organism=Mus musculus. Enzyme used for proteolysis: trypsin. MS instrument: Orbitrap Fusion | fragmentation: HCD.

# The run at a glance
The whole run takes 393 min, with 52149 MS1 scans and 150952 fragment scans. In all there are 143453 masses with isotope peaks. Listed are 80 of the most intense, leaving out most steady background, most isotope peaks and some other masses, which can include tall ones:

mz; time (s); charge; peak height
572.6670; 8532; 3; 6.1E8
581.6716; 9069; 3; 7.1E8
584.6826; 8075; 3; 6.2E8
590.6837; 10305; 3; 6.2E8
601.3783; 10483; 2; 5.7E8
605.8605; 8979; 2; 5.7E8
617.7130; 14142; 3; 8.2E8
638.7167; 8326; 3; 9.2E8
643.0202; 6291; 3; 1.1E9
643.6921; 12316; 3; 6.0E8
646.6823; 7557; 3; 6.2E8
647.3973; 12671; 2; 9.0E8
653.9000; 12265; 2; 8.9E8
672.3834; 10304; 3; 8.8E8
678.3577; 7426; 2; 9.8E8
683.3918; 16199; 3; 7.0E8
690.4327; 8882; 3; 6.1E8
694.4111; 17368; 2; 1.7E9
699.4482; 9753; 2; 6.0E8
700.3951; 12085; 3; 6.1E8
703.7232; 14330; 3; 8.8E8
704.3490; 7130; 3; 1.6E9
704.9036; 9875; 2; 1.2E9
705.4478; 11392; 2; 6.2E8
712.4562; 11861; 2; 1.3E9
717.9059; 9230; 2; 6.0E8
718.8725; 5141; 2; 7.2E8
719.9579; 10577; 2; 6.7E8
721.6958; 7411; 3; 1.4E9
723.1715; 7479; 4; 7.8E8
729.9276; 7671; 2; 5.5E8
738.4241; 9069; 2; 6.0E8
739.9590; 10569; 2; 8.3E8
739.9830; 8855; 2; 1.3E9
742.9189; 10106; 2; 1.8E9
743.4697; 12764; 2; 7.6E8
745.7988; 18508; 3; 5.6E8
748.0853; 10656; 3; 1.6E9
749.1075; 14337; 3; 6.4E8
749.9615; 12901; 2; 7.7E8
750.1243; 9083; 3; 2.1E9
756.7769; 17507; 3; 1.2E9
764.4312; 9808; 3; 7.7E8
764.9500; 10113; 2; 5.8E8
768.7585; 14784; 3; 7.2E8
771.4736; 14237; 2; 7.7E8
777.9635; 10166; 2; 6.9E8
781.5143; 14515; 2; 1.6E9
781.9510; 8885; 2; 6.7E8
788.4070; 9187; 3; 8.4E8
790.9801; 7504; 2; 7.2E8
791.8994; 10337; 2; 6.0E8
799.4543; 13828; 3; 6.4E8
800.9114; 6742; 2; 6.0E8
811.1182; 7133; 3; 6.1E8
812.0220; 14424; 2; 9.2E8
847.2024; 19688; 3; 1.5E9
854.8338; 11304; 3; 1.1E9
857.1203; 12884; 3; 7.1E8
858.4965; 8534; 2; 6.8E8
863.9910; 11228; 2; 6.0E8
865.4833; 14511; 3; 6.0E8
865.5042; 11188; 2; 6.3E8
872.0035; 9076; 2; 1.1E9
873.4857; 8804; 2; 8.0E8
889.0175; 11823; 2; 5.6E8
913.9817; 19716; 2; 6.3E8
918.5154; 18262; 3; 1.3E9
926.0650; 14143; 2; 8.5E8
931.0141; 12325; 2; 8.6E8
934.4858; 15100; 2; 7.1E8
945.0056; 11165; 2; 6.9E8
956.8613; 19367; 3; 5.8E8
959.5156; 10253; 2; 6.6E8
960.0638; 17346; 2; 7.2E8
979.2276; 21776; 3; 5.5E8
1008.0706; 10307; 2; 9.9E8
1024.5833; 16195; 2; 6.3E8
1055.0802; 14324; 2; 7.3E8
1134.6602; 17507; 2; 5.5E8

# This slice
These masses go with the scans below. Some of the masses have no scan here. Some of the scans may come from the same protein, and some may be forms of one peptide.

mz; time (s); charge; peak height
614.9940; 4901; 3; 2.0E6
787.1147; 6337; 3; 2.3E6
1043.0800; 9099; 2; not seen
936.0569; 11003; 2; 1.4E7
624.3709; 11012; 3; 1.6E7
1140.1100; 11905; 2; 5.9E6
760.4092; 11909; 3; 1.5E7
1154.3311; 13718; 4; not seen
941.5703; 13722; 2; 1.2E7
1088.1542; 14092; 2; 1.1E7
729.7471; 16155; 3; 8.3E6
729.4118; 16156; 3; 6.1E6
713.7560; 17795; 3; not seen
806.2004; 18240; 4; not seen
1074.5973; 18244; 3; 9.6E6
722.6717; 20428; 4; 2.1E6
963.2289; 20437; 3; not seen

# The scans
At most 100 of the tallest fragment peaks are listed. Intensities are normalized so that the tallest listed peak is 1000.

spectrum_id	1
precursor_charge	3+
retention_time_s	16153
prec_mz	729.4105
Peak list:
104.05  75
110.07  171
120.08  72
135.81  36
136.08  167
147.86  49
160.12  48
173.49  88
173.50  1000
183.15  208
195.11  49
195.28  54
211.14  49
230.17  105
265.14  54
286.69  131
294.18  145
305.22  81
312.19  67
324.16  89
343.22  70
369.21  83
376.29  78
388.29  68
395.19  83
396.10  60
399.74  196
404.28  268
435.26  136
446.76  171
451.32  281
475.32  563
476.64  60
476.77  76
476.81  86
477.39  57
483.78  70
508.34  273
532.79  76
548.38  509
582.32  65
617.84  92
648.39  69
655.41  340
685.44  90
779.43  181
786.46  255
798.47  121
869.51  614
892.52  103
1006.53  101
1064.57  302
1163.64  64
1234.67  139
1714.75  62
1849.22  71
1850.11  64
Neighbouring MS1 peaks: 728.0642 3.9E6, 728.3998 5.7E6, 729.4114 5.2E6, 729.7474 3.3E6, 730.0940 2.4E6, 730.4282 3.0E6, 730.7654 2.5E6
Putative peptide: (+304.21)-VAPPEAPITGYMFGK(+304.21) (99%)
Source protein: Poly [ADP-ribose] polymerase 2 (Parp2, O88554)
Peak assignments: {"104.05": "immonium M", "120.08": "immonium F", "136.08": "immonium Y", "294.18": "internal PIT-H2O", "305.22": "whole tag", "312.19": "internal PIT", "324.16": "internal PPE", "369.21": "internal PITG", "376.29": "a1+", "395.19": "internal APPE", "404.28": "b1+", "451.32": "y1+", "475.32": "b2+", "508.34": "y2+", "655.41": "y3+", "786.46": "y4+", "798.47": "b5+", "869.51": "b6+", "1006.53": "y6+"}
Likely interfering peptide: (+304.21)-IETMLGDVAVAVHPK(+304.21)/3 at m/z 730.09, with y2+ 548.38, b3+ 648.39, y3+ 685.44, b4+ 779.43, b5+ 892.52, b7+ 1064.57, b8+ 1163.64, b9+ 1234.67

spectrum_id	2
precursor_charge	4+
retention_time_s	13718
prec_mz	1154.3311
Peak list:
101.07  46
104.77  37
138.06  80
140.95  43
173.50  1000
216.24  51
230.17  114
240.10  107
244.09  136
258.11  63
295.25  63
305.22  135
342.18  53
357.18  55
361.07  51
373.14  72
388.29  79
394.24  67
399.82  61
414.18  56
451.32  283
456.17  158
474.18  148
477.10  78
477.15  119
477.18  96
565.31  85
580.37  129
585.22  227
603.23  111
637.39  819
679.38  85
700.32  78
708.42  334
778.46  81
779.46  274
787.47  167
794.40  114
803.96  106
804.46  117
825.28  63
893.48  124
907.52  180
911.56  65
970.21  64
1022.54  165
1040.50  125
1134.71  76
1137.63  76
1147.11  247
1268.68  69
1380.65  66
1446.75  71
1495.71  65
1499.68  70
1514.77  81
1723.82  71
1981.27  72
Putative peptide: (+42.01)-SQDTEVDMK(+304.21)DVELNELEPEK(+304.21)QPMNAADGAAAGEK(+304.21) (90%)
Source protein: Amino acid transporter heavy chain SLC3A2 (Slc3a2, P10852)
Peak assignments: {"101.07": "immonium Q", "240.10": "b2-H2O+", "244.09": "internal QD", "258.11": "b2+", "305.22": "whole tag", "357.18": "internal ELN", "373.14": "b3+", "414.18": "internal PMNA", "451.32": "y1+", "456.17": "b4-H2O+", "474.18": "b4+", "580.37": "y2+", "585.22": "b5-H2O+", "603.23": "b5+", "637.39": "y3+", "679.38": "internal DMK(+304.21)", "708.42": "y4+", "779.46": "y5+", "787.47": "internal PEK(+304.21)Q", "794.40": "internal DMK(+304.21)D", "907.52": "y7+", "1022.54": "y8+", "1040.50": "b15++", "1147.11": "y17++", "1380.65": "b9+", "1495.71": "b10+", "1723.82": "b12+"}

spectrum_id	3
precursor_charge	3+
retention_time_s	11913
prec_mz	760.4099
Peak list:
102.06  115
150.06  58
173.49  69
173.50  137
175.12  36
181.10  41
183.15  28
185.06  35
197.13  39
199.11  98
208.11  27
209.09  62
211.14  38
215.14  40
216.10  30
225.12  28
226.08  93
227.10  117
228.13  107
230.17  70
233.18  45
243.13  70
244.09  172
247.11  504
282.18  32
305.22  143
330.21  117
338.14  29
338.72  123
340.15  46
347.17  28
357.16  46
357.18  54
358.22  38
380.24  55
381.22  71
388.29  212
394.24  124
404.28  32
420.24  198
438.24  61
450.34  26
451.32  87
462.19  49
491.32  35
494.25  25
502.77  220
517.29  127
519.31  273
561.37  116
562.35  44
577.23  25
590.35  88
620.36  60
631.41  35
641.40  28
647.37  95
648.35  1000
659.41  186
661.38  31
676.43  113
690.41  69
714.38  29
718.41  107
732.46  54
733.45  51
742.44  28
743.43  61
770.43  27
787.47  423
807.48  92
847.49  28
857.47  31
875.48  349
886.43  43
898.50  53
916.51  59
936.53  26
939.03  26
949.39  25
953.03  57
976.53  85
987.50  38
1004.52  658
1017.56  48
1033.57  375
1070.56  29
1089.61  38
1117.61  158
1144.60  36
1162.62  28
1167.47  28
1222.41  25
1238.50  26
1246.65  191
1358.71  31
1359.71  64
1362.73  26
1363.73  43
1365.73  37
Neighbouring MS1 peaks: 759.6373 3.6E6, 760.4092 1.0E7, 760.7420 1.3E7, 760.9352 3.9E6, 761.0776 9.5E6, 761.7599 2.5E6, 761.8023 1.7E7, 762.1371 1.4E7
Putative peptide: (+304.21)-DVELNELEPEK(+304.21)QPM (99%)
Source protein: Amino acid transporter heavy chain SLC3A2 (Slc3a2, P10852)
Peak assignments: {"102.06": "immonium E", "150.06": "y1+", "199.11": "internal EP-CO", "209.09": "internal EP-H2O", "215.14": "internal EL-CO", "216.10": "internal NE-CO", "225.12": "internal EL-H2O", "226.08": "internal NE-H2O", "227.10": "internal EP", "228.13": "internal LN", "243.13": "internal EL", "244.09": "internal NE", "247.11": "y2+", "305.22": "whole tag", "357.16": "y3-H2O+", "357.18": "internal ELN", "420.24": "b1+", "491.32": "a2+", "517.29": "y6++", "519.31": "b2+", "561.37": "internal K(+304.21)Q", "562.35": "internal EK(+304.21)", "620.36": "a3+", "641.40": "internal PEK(+304.21)-H2O", "648.35": "b3+", "659.41": "internal PEK(+304.21)", "690.41": "internal EK(+304.21)Q", "743.43": "b4-H2O+", "787.47": "internal PEK(+304.21)Q", "807.48": "y4+", "847.49": "a5+", "857.47": "b5-H2O+", "875.48": "b5+", "936.53": "y5+", "953.03": "b11++", "976.53": "a6+", "987.50": "b6-NH3+", "1004.52": "b6+", "1033.57": "y6+", "1089.61": "a7+", "1117.61": "b7+", "1144.60": "y7-H2O+", "1162.62": "y7+", "1246.65": "b8+"}

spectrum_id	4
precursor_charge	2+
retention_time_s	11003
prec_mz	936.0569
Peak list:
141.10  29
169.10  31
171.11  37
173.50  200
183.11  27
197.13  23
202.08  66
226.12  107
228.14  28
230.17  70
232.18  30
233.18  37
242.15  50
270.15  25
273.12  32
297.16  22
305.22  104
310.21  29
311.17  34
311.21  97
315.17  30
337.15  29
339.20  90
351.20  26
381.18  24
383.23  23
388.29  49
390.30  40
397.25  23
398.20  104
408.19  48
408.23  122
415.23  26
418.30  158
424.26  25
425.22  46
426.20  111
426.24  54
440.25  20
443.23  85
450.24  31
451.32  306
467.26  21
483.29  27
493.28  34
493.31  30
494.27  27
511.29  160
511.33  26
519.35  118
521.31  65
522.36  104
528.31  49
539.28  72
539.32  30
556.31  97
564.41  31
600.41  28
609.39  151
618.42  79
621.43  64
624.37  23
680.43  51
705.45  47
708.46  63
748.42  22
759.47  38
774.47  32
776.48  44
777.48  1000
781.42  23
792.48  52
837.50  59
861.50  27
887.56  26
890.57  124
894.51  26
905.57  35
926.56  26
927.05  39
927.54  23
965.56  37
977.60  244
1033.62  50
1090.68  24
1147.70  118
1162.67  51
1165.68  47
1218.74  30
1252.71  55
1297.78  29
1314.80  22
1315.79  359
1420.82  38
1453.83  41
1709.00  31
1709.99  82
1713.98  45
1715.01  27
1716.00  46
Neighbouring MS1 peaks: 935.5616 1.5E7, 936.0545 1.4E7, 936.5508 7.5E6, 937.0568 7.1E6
Putative peptide: LGASNLPAGISLPASAK(+304.21) (90%)
Source protein: Amino acid transporter heavy chain SLC3A2 (Slc3a2, P10852)
Peak assignments: {"141.10": "internal PA-CO", "169.10": "internal PA", "171.11": "b2+", "202.08": "internal SN", "226.12": "internal PAG", "228.14": "internal NL", "242.15": "b3+", "273.12": "internal ASN", "297.16": "internal SNL-H2O", "305.22": "whole tag", "311.17": "b4-H2O+", "315.17": "internal SNL", "339.20": "internal LPAG", "415.23": "a5+", "425.22": "b5-H2O+", "426.20": "b5-NH3+", "426.24": "internal PAGIS", "443.23": "b5+", "451.32": "y1+", "522.36": "y2+", "528.31": "a6+", "539.28": "b6-NH3+", "539.32": "internal PAGISL", "556.31": "b6+", "609.39": "y3+", "680.43": "y4+", "759.47": "y5-H2O+", "777.48": "y5+", "781.42": "b9+", "890.57": "y6+", "894.51": "b10+", "927.05": "precursor-H2O++", "927.54": "precursor-NH3++", "977.60": "y7+", "1090.68": "y8+", "1147.70": "y9+", "1218.74": "y10+", "1297.78": "y11-H2O+", "1315.79": "y11+"}

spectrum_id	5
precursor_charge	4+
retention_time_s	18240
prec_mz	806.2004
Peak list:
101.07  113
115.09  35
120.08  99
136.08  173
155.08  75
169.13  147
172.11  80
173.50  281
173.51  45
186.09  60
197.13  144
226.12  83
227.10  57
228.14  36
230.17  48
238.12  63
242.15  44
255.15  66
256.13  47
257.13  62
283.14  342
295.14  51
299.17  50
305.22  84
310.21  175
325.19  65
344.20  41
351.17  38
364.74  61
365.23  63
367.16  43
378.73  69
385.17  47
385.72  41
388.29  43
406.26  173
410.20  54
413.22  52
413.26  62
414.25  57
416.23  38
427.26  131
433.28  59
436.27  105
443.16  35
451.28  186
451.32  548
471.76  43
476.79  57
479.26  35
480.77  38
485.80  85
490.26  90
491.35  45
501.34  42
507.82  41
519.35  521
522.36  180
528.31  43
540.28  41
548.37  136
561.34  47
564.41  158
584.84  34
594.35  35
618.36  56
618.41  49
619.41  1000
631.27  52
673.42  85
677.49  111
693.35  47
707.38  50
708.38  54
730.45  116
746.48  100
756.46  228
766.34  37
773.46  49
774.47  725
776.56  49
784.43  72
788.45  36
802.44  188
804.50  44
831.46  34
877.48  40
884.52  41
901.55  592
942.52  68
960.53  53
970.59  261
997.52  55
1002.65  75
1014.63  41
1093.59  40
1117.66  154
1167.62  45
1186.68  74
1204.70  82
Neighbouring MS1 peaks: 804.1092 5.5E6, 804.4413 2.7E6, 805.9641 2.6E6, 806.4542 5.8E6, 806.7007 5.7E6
Putative peptide: (+304.21)-TLPGTPVFSYGDELGLQGALPGQPAK(+304.21) (99%)
Source protein: Amino acid transporter heavy chain SLC3A2 (Slc3a2, P10852)
Peak assignments: {"101.07": "immonium Q", "120.08": "immonium F", "136.08": "immonium Y", "155.08": "internal PG", "169.13": "internal PV-CO", "186.09": "internal QG", "197.13": "internal PV", "226.12": "internal QP", "238.12": "internal PGT-H2O", "242.15": "internal LQ", "256.13": "internal PGT", "257.13": "internal QGA", "283.14": "internal PGQ", "299.17": "internal GLQ", "305.22": "whole tag", "310.21": "y3++", "344.20": "internal PVF", "406.26": "b1+", "451.28": "y6++", "451.32": "y1+", "491.35": "a2+", "501.34": "b2-H2O+", "507.82": "y7++", "519.35": "b2+", "522.36": "y2+", "619.41": "y3+", "673.42": "b4+", "730.45": "y4-NH3+", "746.48": "a5+", "756.46": "b5-H2O+", "774.47": "b5+", "884.52": "y6-NH3+", "901.55": "y6+", "970.59": "b7+", "1014.63": "y7+", "1117.66": "b8+", "1167.62": "y20-NH3++", "1186.68": "b9-H2O+", "1204.70": "b9+"}

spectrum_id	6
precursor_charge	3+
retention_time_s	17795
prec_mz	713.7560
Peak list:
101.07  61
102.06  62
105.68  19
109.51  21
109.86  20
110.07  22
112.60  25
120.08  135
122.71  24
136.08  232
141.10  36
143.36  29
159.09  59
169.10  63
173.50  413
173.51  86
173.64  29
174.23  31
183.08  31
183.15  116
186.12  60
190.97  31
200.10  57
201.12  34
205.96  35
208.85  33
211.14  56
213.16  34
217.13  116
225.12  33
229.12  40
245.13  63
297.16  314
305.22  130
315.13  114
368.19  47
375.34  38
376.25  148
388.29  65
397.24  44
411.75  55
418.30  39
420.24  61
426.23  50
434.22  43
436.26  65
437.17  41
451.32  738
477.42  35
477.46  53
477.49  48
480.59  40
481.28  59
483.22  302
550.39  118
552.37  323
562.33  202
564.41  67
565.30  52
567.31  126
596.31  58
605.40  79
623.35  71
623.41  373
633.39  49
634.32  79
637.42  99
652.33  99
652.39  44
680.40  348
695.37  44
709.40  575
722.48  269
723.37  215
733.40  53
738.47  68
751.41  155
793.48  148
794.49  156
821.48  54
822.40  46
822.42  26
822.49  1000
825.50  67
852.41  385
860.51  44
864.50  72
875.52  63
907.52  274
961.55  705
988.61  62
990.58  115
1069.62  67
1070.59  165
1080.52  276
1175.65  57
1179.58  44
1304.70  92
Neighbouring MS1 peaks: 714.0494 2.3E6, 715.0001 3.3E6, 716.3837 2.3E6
Putative peptide: (+304.21)-AWFLPAQADIVATK(+304.21) (99%)
Source protein: Amino acid transporter heavy chain SLC3A2 (Slc3a2, P10852)
Peak assignments: {"101.07": "immonium Q", "120.08": "immonium F", "159.09": "immonium W", "297.16": "internal PAQ", "305.22": "whole tag", "315.13": "internal QAD", "368.19": "internal PAQA", "376.25": "b1+", "451.32": "y1+", "483.22": "internal PAQAD", "552.37": "y2+", "562.33": "b2+", "596.31": "internal PAQADI", "605.40": "y3-H2O+", "623.41": "y3+", "709.40": "b3+", "722.48": "y4+", "794.49": "a4+", "822.49": "b4+", "990.58": "b6+", "1304.70": "b9+"}

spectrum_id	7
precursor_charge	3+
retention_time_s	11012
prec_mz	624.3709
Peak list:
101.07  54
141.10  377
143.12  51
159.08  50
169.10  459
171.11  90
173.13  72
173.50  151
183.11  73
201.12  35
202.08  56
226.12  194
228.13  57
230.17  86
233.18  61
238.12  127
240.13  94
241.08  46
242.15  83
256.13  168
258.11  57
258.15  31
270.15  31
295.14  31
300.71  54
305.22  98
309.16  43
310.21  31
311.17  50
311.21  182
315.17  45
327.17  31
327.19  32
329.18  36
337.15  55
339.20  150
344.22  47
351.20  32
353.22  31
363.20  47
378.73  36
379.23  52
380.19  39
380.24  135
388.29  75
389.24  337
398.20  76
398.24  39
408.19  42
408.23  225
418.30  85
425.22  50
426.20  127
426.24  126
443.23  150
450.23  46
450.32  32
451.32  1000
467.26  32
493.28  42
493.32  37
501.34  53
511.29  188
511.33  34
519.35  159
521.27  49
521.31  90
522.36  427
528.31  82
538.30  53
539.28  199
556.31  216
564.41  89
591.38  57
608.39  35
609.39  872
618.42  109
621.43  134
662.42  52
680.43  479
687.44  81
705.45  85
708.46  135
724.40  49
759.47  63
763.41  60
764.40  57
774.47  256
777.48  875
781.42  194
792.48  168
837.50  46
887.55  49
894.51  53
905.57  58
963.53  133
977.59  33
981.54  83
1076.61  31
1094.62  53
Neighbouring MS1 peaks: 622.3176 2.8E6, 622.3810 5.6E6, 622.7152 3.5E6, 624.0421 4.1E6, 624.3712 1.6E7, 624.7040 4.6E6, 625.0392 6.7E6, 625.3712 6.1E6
The same neutral mass as scan 4, in a different charge state and at about the same time. Shared peaks include scan 4's b9+, b10+, y1+, y2+, y3+, y4+, y5+ and y7+.
Putative peptide: LGASNLPAGISLPASAK(+304.21) (99%)
Source protein: Amino acid transporter heavy chain SLC3A2 (Slc3a2, P10852)
Peak assignments: {"141.10": "internal PA-CO", "143.12": "a2+", "159.08": "internal AS", "169.10": "internal PA", "171.11": "b2+", "173.13": "internal IS-CO", "183.11": "internal IS-H2O", "201.12": "internal IS", "202.08": "internal SN", "226.12": "internal PAG", "228.13": "internal NL", "238.12": "internal PAS-H2O", "240.13": "internal GIS-H2O", "242.15": "b3+", "256.13": "internal PAS", "258.15": "internal GIS", "305.22": "whole tag", "311.17": "b4-H2O+", "315.17": "internal SNL", "327.17": "internal PASA", "329.18": "b4+", "339.20": "internal LPAG", "380.24": "y5-H2O++", "389.24": "y5++", "425.22": "b5-H2O+", "426.20": "b5-NH3+", "426.24": "internal PAGIS", "443.23": "b5+", "451.32": "y1+", "522.36": "y2+", "528.31": "a6+", "538.30": "b6-H2O+", "539.28": "b6-NH3+", "556.31": "b6+", "591.38": "y3-H2O+", "609.39": "y3+", "662.42": "y4-H2O+", "680.43": "y4+", "724.40": "b8+", "759.47": "y5-H2O+", "763.41": "b9-H2O+", "764.40": "b9-NH3+", "777.48": "y5+", "781.42": "b9+", "894.51": "b10+", "963.53": "b11-H2O+", "977.59": "y7+", "981.54": "b11+", "1076.61": "b12-H2O+", "1094.62": "b12+"}

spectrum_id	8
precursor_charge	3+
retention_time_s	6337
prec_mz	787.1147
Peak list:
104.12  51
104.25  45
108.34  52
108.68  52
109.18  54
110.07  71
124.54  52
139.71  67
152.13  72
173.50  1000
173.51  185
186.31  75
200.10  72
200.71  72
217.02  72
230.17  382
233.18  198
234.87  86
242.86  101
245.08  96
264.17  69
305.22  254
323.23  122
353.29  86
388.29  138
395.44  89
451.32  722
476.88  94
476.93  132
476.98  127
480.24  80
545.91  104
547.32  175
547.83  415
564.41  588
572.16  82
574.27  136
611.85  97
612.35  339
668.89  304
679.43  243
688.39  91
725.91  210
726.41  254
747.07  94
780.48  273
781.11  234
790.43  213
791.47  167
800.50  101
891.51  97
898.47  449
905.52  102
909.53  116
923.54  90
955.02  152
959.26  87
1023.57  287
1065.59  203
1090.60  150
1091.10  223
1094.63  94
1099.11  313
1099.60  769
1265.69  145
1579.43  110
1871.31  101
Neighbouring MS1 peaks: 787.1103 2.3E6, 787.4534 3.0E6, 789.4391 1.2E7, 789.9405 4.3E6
Putative peptide: (+304.21)-NQK(+304.21)DEINETDLK(+304.21) (99%)
Source protein: Amino acid transporter heavy chain SLC3A2 (Slc3a2, P10852)
Peak assignments: {"245.08": "internal DE", "305.22": "whole tag", "451.32": "y1+", "547.32": "b2+", "547.83": "b4++", "564.41": "y2+", "612.35": "b5++", "668.89": "b6++", "679.43": "y3+", "725.91": "b7++", "726.41": "b7++ isotope", "780.48": "y4+", "781.11": "precursor-H2O+++", "790.43": "b8++", "891.51": "y5-H2O+", "898.47": "b10++", "909.53": "y5+", "955.02": "b11++", "1023.57": "y6+", "1265.69": "y8+"}

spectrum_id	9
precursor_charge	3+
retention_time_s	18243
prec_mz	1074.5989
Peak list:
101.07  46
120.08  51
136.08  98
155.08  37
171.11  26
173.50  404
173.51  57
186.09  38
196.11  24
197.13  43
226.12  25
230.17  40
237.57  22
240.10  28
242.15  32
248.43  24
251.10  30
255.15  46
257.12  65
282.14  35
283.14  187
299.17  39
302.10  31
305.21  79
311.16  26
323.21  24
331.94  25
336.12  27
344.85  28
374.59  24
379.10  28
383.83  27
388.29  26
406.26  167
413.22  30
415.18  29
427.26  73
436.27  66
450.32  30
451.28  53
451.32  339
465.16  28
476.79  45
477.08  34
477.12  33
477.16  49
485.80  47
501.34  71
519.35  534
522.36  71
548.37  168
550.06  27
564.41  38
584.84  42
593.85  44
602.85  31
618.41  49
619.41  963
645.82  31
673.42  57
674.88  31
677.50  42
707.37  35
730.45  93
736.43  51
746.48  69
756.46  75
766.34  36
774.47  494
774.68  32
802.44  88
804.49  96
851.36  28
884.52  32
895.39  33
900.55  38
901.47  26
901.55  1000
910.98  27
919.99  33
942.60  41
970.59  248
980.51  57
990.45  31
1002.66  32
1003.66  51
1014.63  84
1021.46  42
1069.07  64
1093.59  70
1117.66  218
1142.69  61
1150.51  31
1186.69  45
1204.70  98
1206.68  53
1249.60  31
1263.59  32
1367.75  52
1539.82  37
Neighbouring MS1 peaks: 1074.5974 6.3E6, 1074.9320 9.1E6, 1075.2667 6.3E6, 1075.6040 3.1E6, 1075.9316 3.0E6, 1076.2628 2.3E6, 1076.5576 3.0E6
Same neutral mass as scan 5, at another charge and at about the same time. The peaks in common include that scan's b8+, b9+, y1+, y2+, y3+, y6+, y6++ and y7+.
Putative peptide: (+304.21)-TLPGTPVFSYGDELGLQGALPGQPAK(+304.21) (99%)
Source protein: Amino acid transporter heavy chain SLC3A2 (Slc3a2, P10852)
Peak assignments: {"101.07": "immonium Q", "120.08": "immonium F", "136.08": "immonium Y", "155.08": "internal PG", "171.11": "internal LG", "186.09": "internal QG", "197.13": "internal PV", "226.12": "internal QP", "242.15": "internal LQ", "251.10": "internal SY", "257.12": "internal QGA", "283.14": "internal PGQ", "299.17": "internal GLQ", "302.10": "internal GDE", "305.21": "whole tag", "336.12": "internal YGD", "406.26": "b1+", "415.18": "internal GDEL", "451.28": "y6++", "451.32": "y1+", "465.16": "internal YGDE", "501.34": "b2-H2O+", "519.35": "b2+", "522.36": "y2+", "619.41": "y3+", "673.42": "b4+", "730.45": "y4-NH3+", "746.48": "a5+", "756.46": "b5-H2O+", "774.47": "b5+", "804.49": "y5+", "884.52": "y6-NH3+", "901.55": "y6+", "942.60": "a7+", "970.59": "b7+", "1014.63": "y7+", "1117.66": "b8+", "1142.69": "y9+", "1186.69": "b9-H2O+", "1204.70": "b9+", "1367.75": "b10+"}

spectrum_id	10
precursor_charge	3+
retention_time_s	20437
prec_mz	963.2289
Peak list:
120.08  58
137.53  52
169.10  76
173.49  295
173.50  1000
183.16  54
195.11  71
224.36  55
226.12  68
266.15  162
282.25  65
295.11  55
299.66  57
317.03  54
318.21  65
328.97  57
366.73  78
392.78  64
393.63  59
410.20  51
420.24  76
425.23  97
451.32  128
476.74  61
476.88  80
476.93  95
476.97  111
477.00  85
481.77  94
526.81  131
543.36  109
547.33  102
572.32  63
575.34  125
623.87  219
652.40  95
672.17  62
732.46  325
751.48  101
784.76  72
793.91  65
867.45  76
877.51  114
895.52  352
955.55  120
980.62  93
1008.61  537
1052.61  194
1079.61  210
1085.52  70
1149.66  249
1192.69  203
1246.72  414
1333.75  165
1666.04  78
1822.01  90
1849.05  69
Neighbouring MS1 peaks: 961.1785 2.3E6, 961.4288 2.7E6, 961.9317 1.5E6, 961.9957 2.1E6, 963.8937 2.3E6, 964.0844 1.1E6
Putative peptide: (+304.21)-TVFVSGLPPAPALSPPPPSLDLAALR (90%)
Source protein: Large ribosomal subunit protein mL65 (Mrps30, Q9D0G0)
Peak assignments: {"120.08": "immonium F", "266.15": "internal PPA", "526.81": "y10++", "543.36": "y5+", "547.33": "internal PPAPAL", "575.34": "y11++", "623.87": "y12++", "652.40": "b3+", "751.48": "b4+", "877.51": "b6-H2O+", "895.52": "b6+", "955.55": "y9+", "1008.61": "b7+", "1052.61": "y10+", "1149.66": "y11+", "1246.72": "y12+", "1333.75": "y13+"}

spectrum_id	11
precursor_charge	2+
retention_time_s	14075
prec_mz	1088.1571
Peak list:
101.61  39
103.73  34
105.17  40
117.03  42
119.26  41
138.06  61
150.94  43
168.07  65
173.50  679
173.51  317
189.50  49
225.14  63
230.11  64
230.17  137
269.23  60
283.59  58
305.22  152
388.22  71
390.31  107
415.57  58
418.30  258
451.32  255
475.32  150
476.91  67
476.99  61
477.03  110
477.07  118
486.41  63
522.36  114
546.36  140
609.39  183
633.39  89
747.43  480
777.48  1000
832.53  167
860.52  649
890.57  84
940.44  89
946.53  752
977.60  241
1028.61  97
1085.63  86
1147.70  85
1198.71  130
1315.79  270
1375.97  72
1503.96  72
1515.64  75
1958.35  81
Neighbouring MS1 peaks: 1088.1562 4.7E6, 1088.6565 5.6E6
Relative to scan 4, this peptide measures about 304.20 Da heavier. The peaks in common include that scan's y1+, y2+, y3+, y5+, y6+, y7+, y9+ and y11+. Moved by the same mass: scan 4's b2+ to 475.32, b3+ to 546.36, b5+ to 747.43, b6+ to 860.52, b9+ to 1085.63.
Putative peptide: (+304.21)-LGASNLPAGISLPASAK(+304.21) (99%)
Source protein: Amino acid transporter heavy chain SLC3A2 (Slc3a2, P10852)
Peak assignments: {"230.11": "internal ASA", "305.22": "whole tag", "390.31": "a1+", "418.30": "b1+", "451.32": "y1+", "475.32": "b2+", "522.36": "y2+", "546.36": "b3+", "609.39": "y3+", "633.39": "b4+", "747.43": "b5+", "777.48": "y5+", "832.53": "a6+", "860.52": "b6+", "890.57": "y6+", "977.60": "y7+", "1028.61": "b8+", "1085.63": "b9+", "1147.70": "y9+", "1198.71": "b10+", "1315.79": "y11+"}

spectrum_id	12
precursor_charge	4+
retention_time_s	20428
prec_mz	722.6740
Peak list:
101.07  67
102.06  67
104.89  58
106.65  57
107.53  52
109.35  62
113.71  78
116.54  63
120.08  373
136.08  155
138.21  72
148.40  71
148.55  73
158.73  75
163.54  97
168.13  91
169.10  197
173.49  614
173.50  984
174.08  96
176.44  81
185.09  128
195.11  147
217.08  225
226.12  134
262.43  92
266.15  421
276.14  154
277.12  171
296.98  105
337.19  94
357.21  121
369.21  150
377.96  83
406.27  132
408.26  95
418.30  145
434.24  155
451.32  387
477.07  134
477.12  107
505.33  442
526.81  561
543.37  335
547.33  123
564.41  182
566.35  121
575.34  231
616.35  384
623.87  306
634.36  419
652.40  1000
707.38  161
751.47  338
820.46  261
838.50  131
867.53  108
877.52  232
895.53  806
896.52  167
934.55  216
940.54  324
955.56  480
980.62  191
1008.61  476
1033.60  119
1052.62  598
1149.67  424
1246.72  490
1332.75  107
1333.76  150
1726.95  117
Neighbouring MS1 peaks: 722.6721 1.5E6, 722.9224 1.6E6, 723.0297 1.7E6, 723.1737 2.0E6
The same neutral mass as scan 10, in a different charge state and at about the same time. The peaks in common include scan 10's y9+, y10+, y10++, y11+, y11++, y12+, y12++ and y13+.
Putative peptide: (+304.21)-TVFVSGLPPAPALSPPPPSLDLAALR (99%)
Source protein: Large ribosomal subunit protein mL65 (Mrps30, Q9D0G0)
Peak assignments: {"120.08": "immonium F", "169.10": "internal PA", "185.09": "internal SP", "195.11": "internal PP", "266.15": "internal PPA", "337.19": "internal PAPA", "369.21": "internal PALS", "406.27": "b1+", "434.24": "internal PPAPA", "505.33": "b2+", "526.81": "y10++", "543.37": "y5+", "547.33": "internal PPAPAL", "575.34": "y11++", "623.87": "y12++", "652.40": "b3+", "751.47": "b4+", "838.50": "b5+", "867.53": "a6+", "877.52": "b6-H2O+", "895.53": "b6+", "940.54": "y19++", "955.56": "y9+", "980.62": "a7+", "1008.61": "b7+", "1052.62": "y10+", "1149.67": "y11+", "1246.72": "y12+", "1333.76": "y13+"}

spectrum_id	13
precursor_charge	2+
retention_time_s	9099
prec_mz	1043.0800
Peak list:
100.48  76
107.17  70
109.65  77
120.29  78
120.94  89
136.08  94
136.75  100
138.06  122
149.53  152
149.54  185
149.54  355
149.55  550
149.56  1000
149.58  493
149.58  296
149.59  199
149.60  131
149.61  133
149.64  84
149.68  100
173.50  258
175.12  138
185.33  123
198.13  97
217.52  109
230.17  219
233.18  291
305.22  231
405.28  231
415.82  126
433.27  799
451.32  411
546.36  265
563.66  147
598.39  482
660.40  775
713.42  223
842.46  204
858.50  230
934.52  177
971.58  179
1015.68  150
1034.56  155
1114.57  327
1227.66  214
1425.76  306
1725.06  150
Putative peptide: (+304.21)-QINPTLGSQEDFK(+304.21) (99%)
Source protein: Amino acid transporter heavy chain SLC3A2 (Slc3a2, P10852)
Peak assignments: {"305.22": "whole tag", "405.28": "a1+", "433.27": "b1+", "451.32": "y1+", "546.36": "b2+", "598.39": "y2+", "660.40": "b3+", "713.42": "y3+", "842.46": "y4+", "858.50": "b5+", "971.58": "b6+", "1034.56": "precursor-NH3++", "1114.57": "y7+", "1227.66": "y8+", "1425.76": "y10+"}

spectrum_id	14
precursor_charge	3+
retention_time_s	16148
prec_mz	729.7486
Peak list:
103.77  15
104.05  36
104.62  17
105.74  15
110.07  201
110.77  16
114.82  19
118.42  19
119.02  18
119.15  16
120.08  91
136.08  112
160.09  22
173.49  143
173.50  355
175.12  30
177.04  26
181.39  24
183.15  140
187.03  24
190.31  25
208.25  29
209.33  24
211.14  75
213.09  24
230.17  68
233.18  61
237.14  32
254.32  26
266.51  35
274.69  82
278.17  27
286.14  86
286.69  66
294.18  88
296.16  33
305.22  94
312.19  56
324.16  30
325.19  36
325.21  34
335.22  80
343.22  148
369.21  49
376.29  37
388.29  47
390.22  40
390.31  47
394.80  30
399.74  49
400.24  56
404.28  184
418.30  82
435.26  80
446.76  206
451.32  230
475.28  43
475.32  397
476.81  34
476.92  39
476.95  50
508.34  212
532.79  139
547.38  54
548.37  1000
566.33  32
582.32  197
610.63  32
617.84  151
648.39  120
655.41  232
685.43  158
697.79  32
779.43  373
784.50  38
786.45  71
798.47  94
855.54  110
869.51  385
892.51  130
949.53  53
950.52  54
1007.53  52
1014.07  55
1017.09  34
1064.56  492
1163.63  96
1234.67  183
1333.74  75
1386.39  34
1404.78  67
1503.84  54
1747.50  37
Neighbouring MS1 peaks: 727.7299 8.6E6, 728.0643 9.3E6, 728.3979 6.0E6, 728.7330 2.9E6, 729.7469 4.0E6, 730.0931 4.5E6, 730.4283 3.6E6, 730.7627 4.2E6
Putative peptide: (+304.21)-VAPPEAPITGYMFGK(+304.21) as its M+1 isotope (99%)
Source protein: Poly [ADP-ribose] polymerase 2 (Parp2, O88554)
Peak assignments: {"104.05": "immonium M", "120.08": "immonium F", "136.08": "immonium Y", "294.18": "internal PIT-H2O", "305.22": "whole tag", "312.19": "internal PIT", "324.16": "internal PPE", "369.21": "internal PITG", "376.29": "a1+", "404.28": "b1+", "451.32": "y1+", "475.32": "b2+", "508.34": "y2+", "655.41": "y3+", "786.45": "y4+", "798.47": "b5+", "869.51": "b6+"}

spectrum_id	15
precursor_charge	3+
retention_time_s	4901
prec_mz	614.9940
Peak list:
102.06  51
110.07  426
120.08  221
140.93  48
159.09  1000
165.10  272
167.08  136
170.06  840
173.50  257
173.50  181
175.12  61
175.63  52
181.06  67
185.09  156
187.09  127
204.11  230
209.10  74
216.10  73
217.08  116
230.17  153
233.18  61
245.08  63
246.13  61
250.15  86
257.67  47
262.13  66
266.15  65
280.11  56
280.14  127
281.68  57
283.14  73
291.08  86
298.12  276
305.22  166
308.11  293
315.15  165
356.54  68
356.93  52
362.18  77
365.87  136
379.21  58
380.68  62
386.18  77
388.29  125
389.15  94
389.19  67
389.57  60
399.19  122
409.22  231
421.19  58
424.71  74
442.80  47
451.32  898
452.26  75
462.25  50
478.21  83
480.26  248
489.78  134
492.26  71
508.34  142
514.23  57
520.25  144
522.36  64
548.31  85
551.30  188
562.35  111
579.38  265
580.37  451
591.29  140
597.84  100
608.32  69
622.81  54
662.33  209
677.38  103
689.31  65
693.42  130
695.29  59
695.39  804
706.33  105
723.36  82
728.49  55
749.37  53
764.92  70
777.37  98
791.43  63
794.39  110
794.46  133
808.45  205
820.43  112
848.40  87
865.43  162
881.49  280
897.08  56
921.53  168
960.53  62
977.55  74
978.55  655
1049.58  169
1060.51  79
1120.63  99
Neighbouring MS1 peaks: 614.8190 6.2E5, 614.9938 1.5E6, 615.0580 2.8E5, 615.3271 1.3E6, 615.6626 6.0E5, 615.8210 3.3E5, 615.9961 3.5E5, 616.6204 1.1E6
Putative peptide: WQATVHAAPSVDEK(+304.21) (99%)
Source protein: Large ribosomal subunit protein mL65 (Mrps30, Q9D0G0)
Peak assignments: {"102.06": "immonium E", "110.07": "immonium H", "159.09": "immonium W", "167.08": "internal PS-H2O", "185.09": "internal PS", "209.10": "internal HA", "217.08": "internal DE-CO", "245.08": "internal DE", "280.14": "internal HAA", "281.68": "y2-H2O++", "298.12": "b2-NH3+", "305.22": "whole tag", "315.15": "b2+", "362.18": "b6++", "379.21": "internal VHAA", "386.18": "b3+", "389.19": "b7-NH3++", "399.19": "internal PSVD", "409.22": "internal ATVH", "424.71": "b8-NH3++", "451.32": "y1+", "489.78": "y6++", "562.35": "y2-H2O+", "580.37": "y2+", "677.38": "y3-H2O+", "695.39": "y3+", "706.33": "b6-NH3+", "723.36": "b6+", "764.92": "y12++", "777.37": "b7-NH3+", "794.39": "b7+", "794.46": "y4+", "820.43": "y13-NH3++", "848.40": "b8-NH3+", "865.43": "b8+", "881.49": "y5+", "960.53": "y6-H2O+", "978.55": "y6+", "1049.58": "y7+", "1120.63": "y8+"}

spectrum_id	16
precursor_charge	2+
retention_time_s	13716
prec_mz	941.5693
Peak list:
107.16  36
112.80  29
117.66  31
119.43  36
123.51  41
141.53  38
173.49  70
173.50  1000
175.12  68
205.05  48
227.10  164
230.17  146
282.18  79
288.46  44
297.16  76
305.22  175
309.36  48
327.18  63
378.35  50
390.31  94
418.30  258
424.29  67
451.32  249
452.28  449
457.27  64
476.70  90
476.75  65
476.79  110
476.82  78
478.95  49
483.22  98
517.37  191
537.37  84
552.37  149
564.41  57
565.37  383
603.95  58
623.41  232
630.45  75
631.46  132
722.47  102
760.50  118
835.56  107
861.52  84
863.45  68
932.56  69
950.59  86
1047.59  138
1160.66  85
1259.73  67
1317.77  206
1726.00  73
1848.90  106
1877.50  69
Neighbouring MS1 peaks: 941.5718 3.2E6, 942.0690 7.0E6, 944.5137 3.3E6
Relative to scan 6, this peptide measures about 257.12 Da lighter. The peaks in common include scan 6's y1+, y2+, y3+ and y4+. Shifted by that mass: that scan's b3+ to 452.28 (b1+ here), b4+ to 565.37 (b2+ here), b9+ to 1047.59 (b7+ here).
Putative peptide: (+304.21)-FLPAQADIVATK(+304.21) (99%)
Source protein: Amino acid transporter heavy chain SLC3A2 (Slc3a2, P10852)
Peak assignments: {"282.18": "internal LPA", "297.16": "internal PAQ", "305.22": "whole tag", "424.29": "a1+", "451.32": "y1+", "452.28": "b1+", "483.22": "internal PAQAD", "537.37": "a2+", "552.37": "y2+", "565.37": "b2+", "623.41": "y3+", "722.47": "y4+", "835.56": "y5+", "861.52": "b5+", "932.56": "b6+", "950.59": "y6+", "1047.59": "b7+", "1160.66": "b8+", "1259.73": "b9+", "1317.77": "y10+"}

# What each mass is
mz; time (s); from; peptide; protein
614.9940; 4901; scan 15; WQATVHAAPSVDEK(+304.21); Mrps30
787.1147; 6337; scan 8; (+304.21)-NQK(+304.21)DEINETDLK(+304.21); Slc3a2
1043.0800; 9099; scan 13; (+304.21)-QINPTLGSQEDFK(+304.21); Slc3a2
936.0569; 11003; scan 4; LGASNLPAGISLPASAK(+304.21); Slc3a2
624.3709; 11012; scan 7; LGASNLPAGISLPASAK(+304.21); Slc3a2
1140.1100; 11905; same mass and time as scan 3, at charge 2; (+304.21)-DVELNELEPEK(+304.21)QPM; Slc3a2
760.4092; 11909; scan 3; (+304.21)-DVELNELEPEK(+304.21)QPM; Slc3a2
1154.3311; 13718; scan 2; (+42.01)-SQDTEVDMK(+304.21)DVELNELEPEK(+304.21)QPMNAADGAAAGEK(+304.21); Slc3a2
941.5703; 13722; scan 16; (+304.21)-FLPAQADIVATK(+304.21); Slc3a2
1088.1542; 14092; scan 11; (+304.21)-LGASNLPAGISLPASAK(+304.21); Slc3a2
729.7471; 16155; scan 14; (+304.21)-VAPPEAPITGYMFGK(+304.21) as its M+1 isotope; Parp2
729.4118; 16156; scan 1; (+304.21)-VAPPEAPITGYMFGK(+304.21); Parp2
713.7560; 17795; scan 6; (+304.21)-AWFLPAQADIVATK(+304.21); Slc3a2
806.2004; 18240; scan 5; (+304.21)-TLPGTPVFSYGDELGLQGALPGQPAK(+304.21); Slc3a2
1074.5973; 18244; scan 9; (+304.21)-TLPGTPVFSYGDELGLQGALPGQPAK(+304.21); Slc3a2
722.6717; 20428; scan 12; (+304.21)-TVFVSGLPPAPALSPPPPSLDLAALR; Mrps30
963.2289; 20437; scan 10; (+304.21)-TVFVSGLPPAPALSPPPPSLDLAALR; Mrps30

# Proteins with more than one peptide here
- Scans 2, 3, 4, 5, 6, 7, 8, 9, 11, 13 and 16: 8 peptides of Amino acid transporter heavy chain SLC3A2 (Slc3a2, P10852). These scans cover residues 2-35, 160-184, 210-223, 353-378 and 471-487 of its 526 residues.
- Scans 10, 12 and 15: 2 peptides of Large ribosomal subunit protein mL65 (Mrps30, Q9D0G0). These scans cover residues 66-79 and 112-137 of its 442 residues.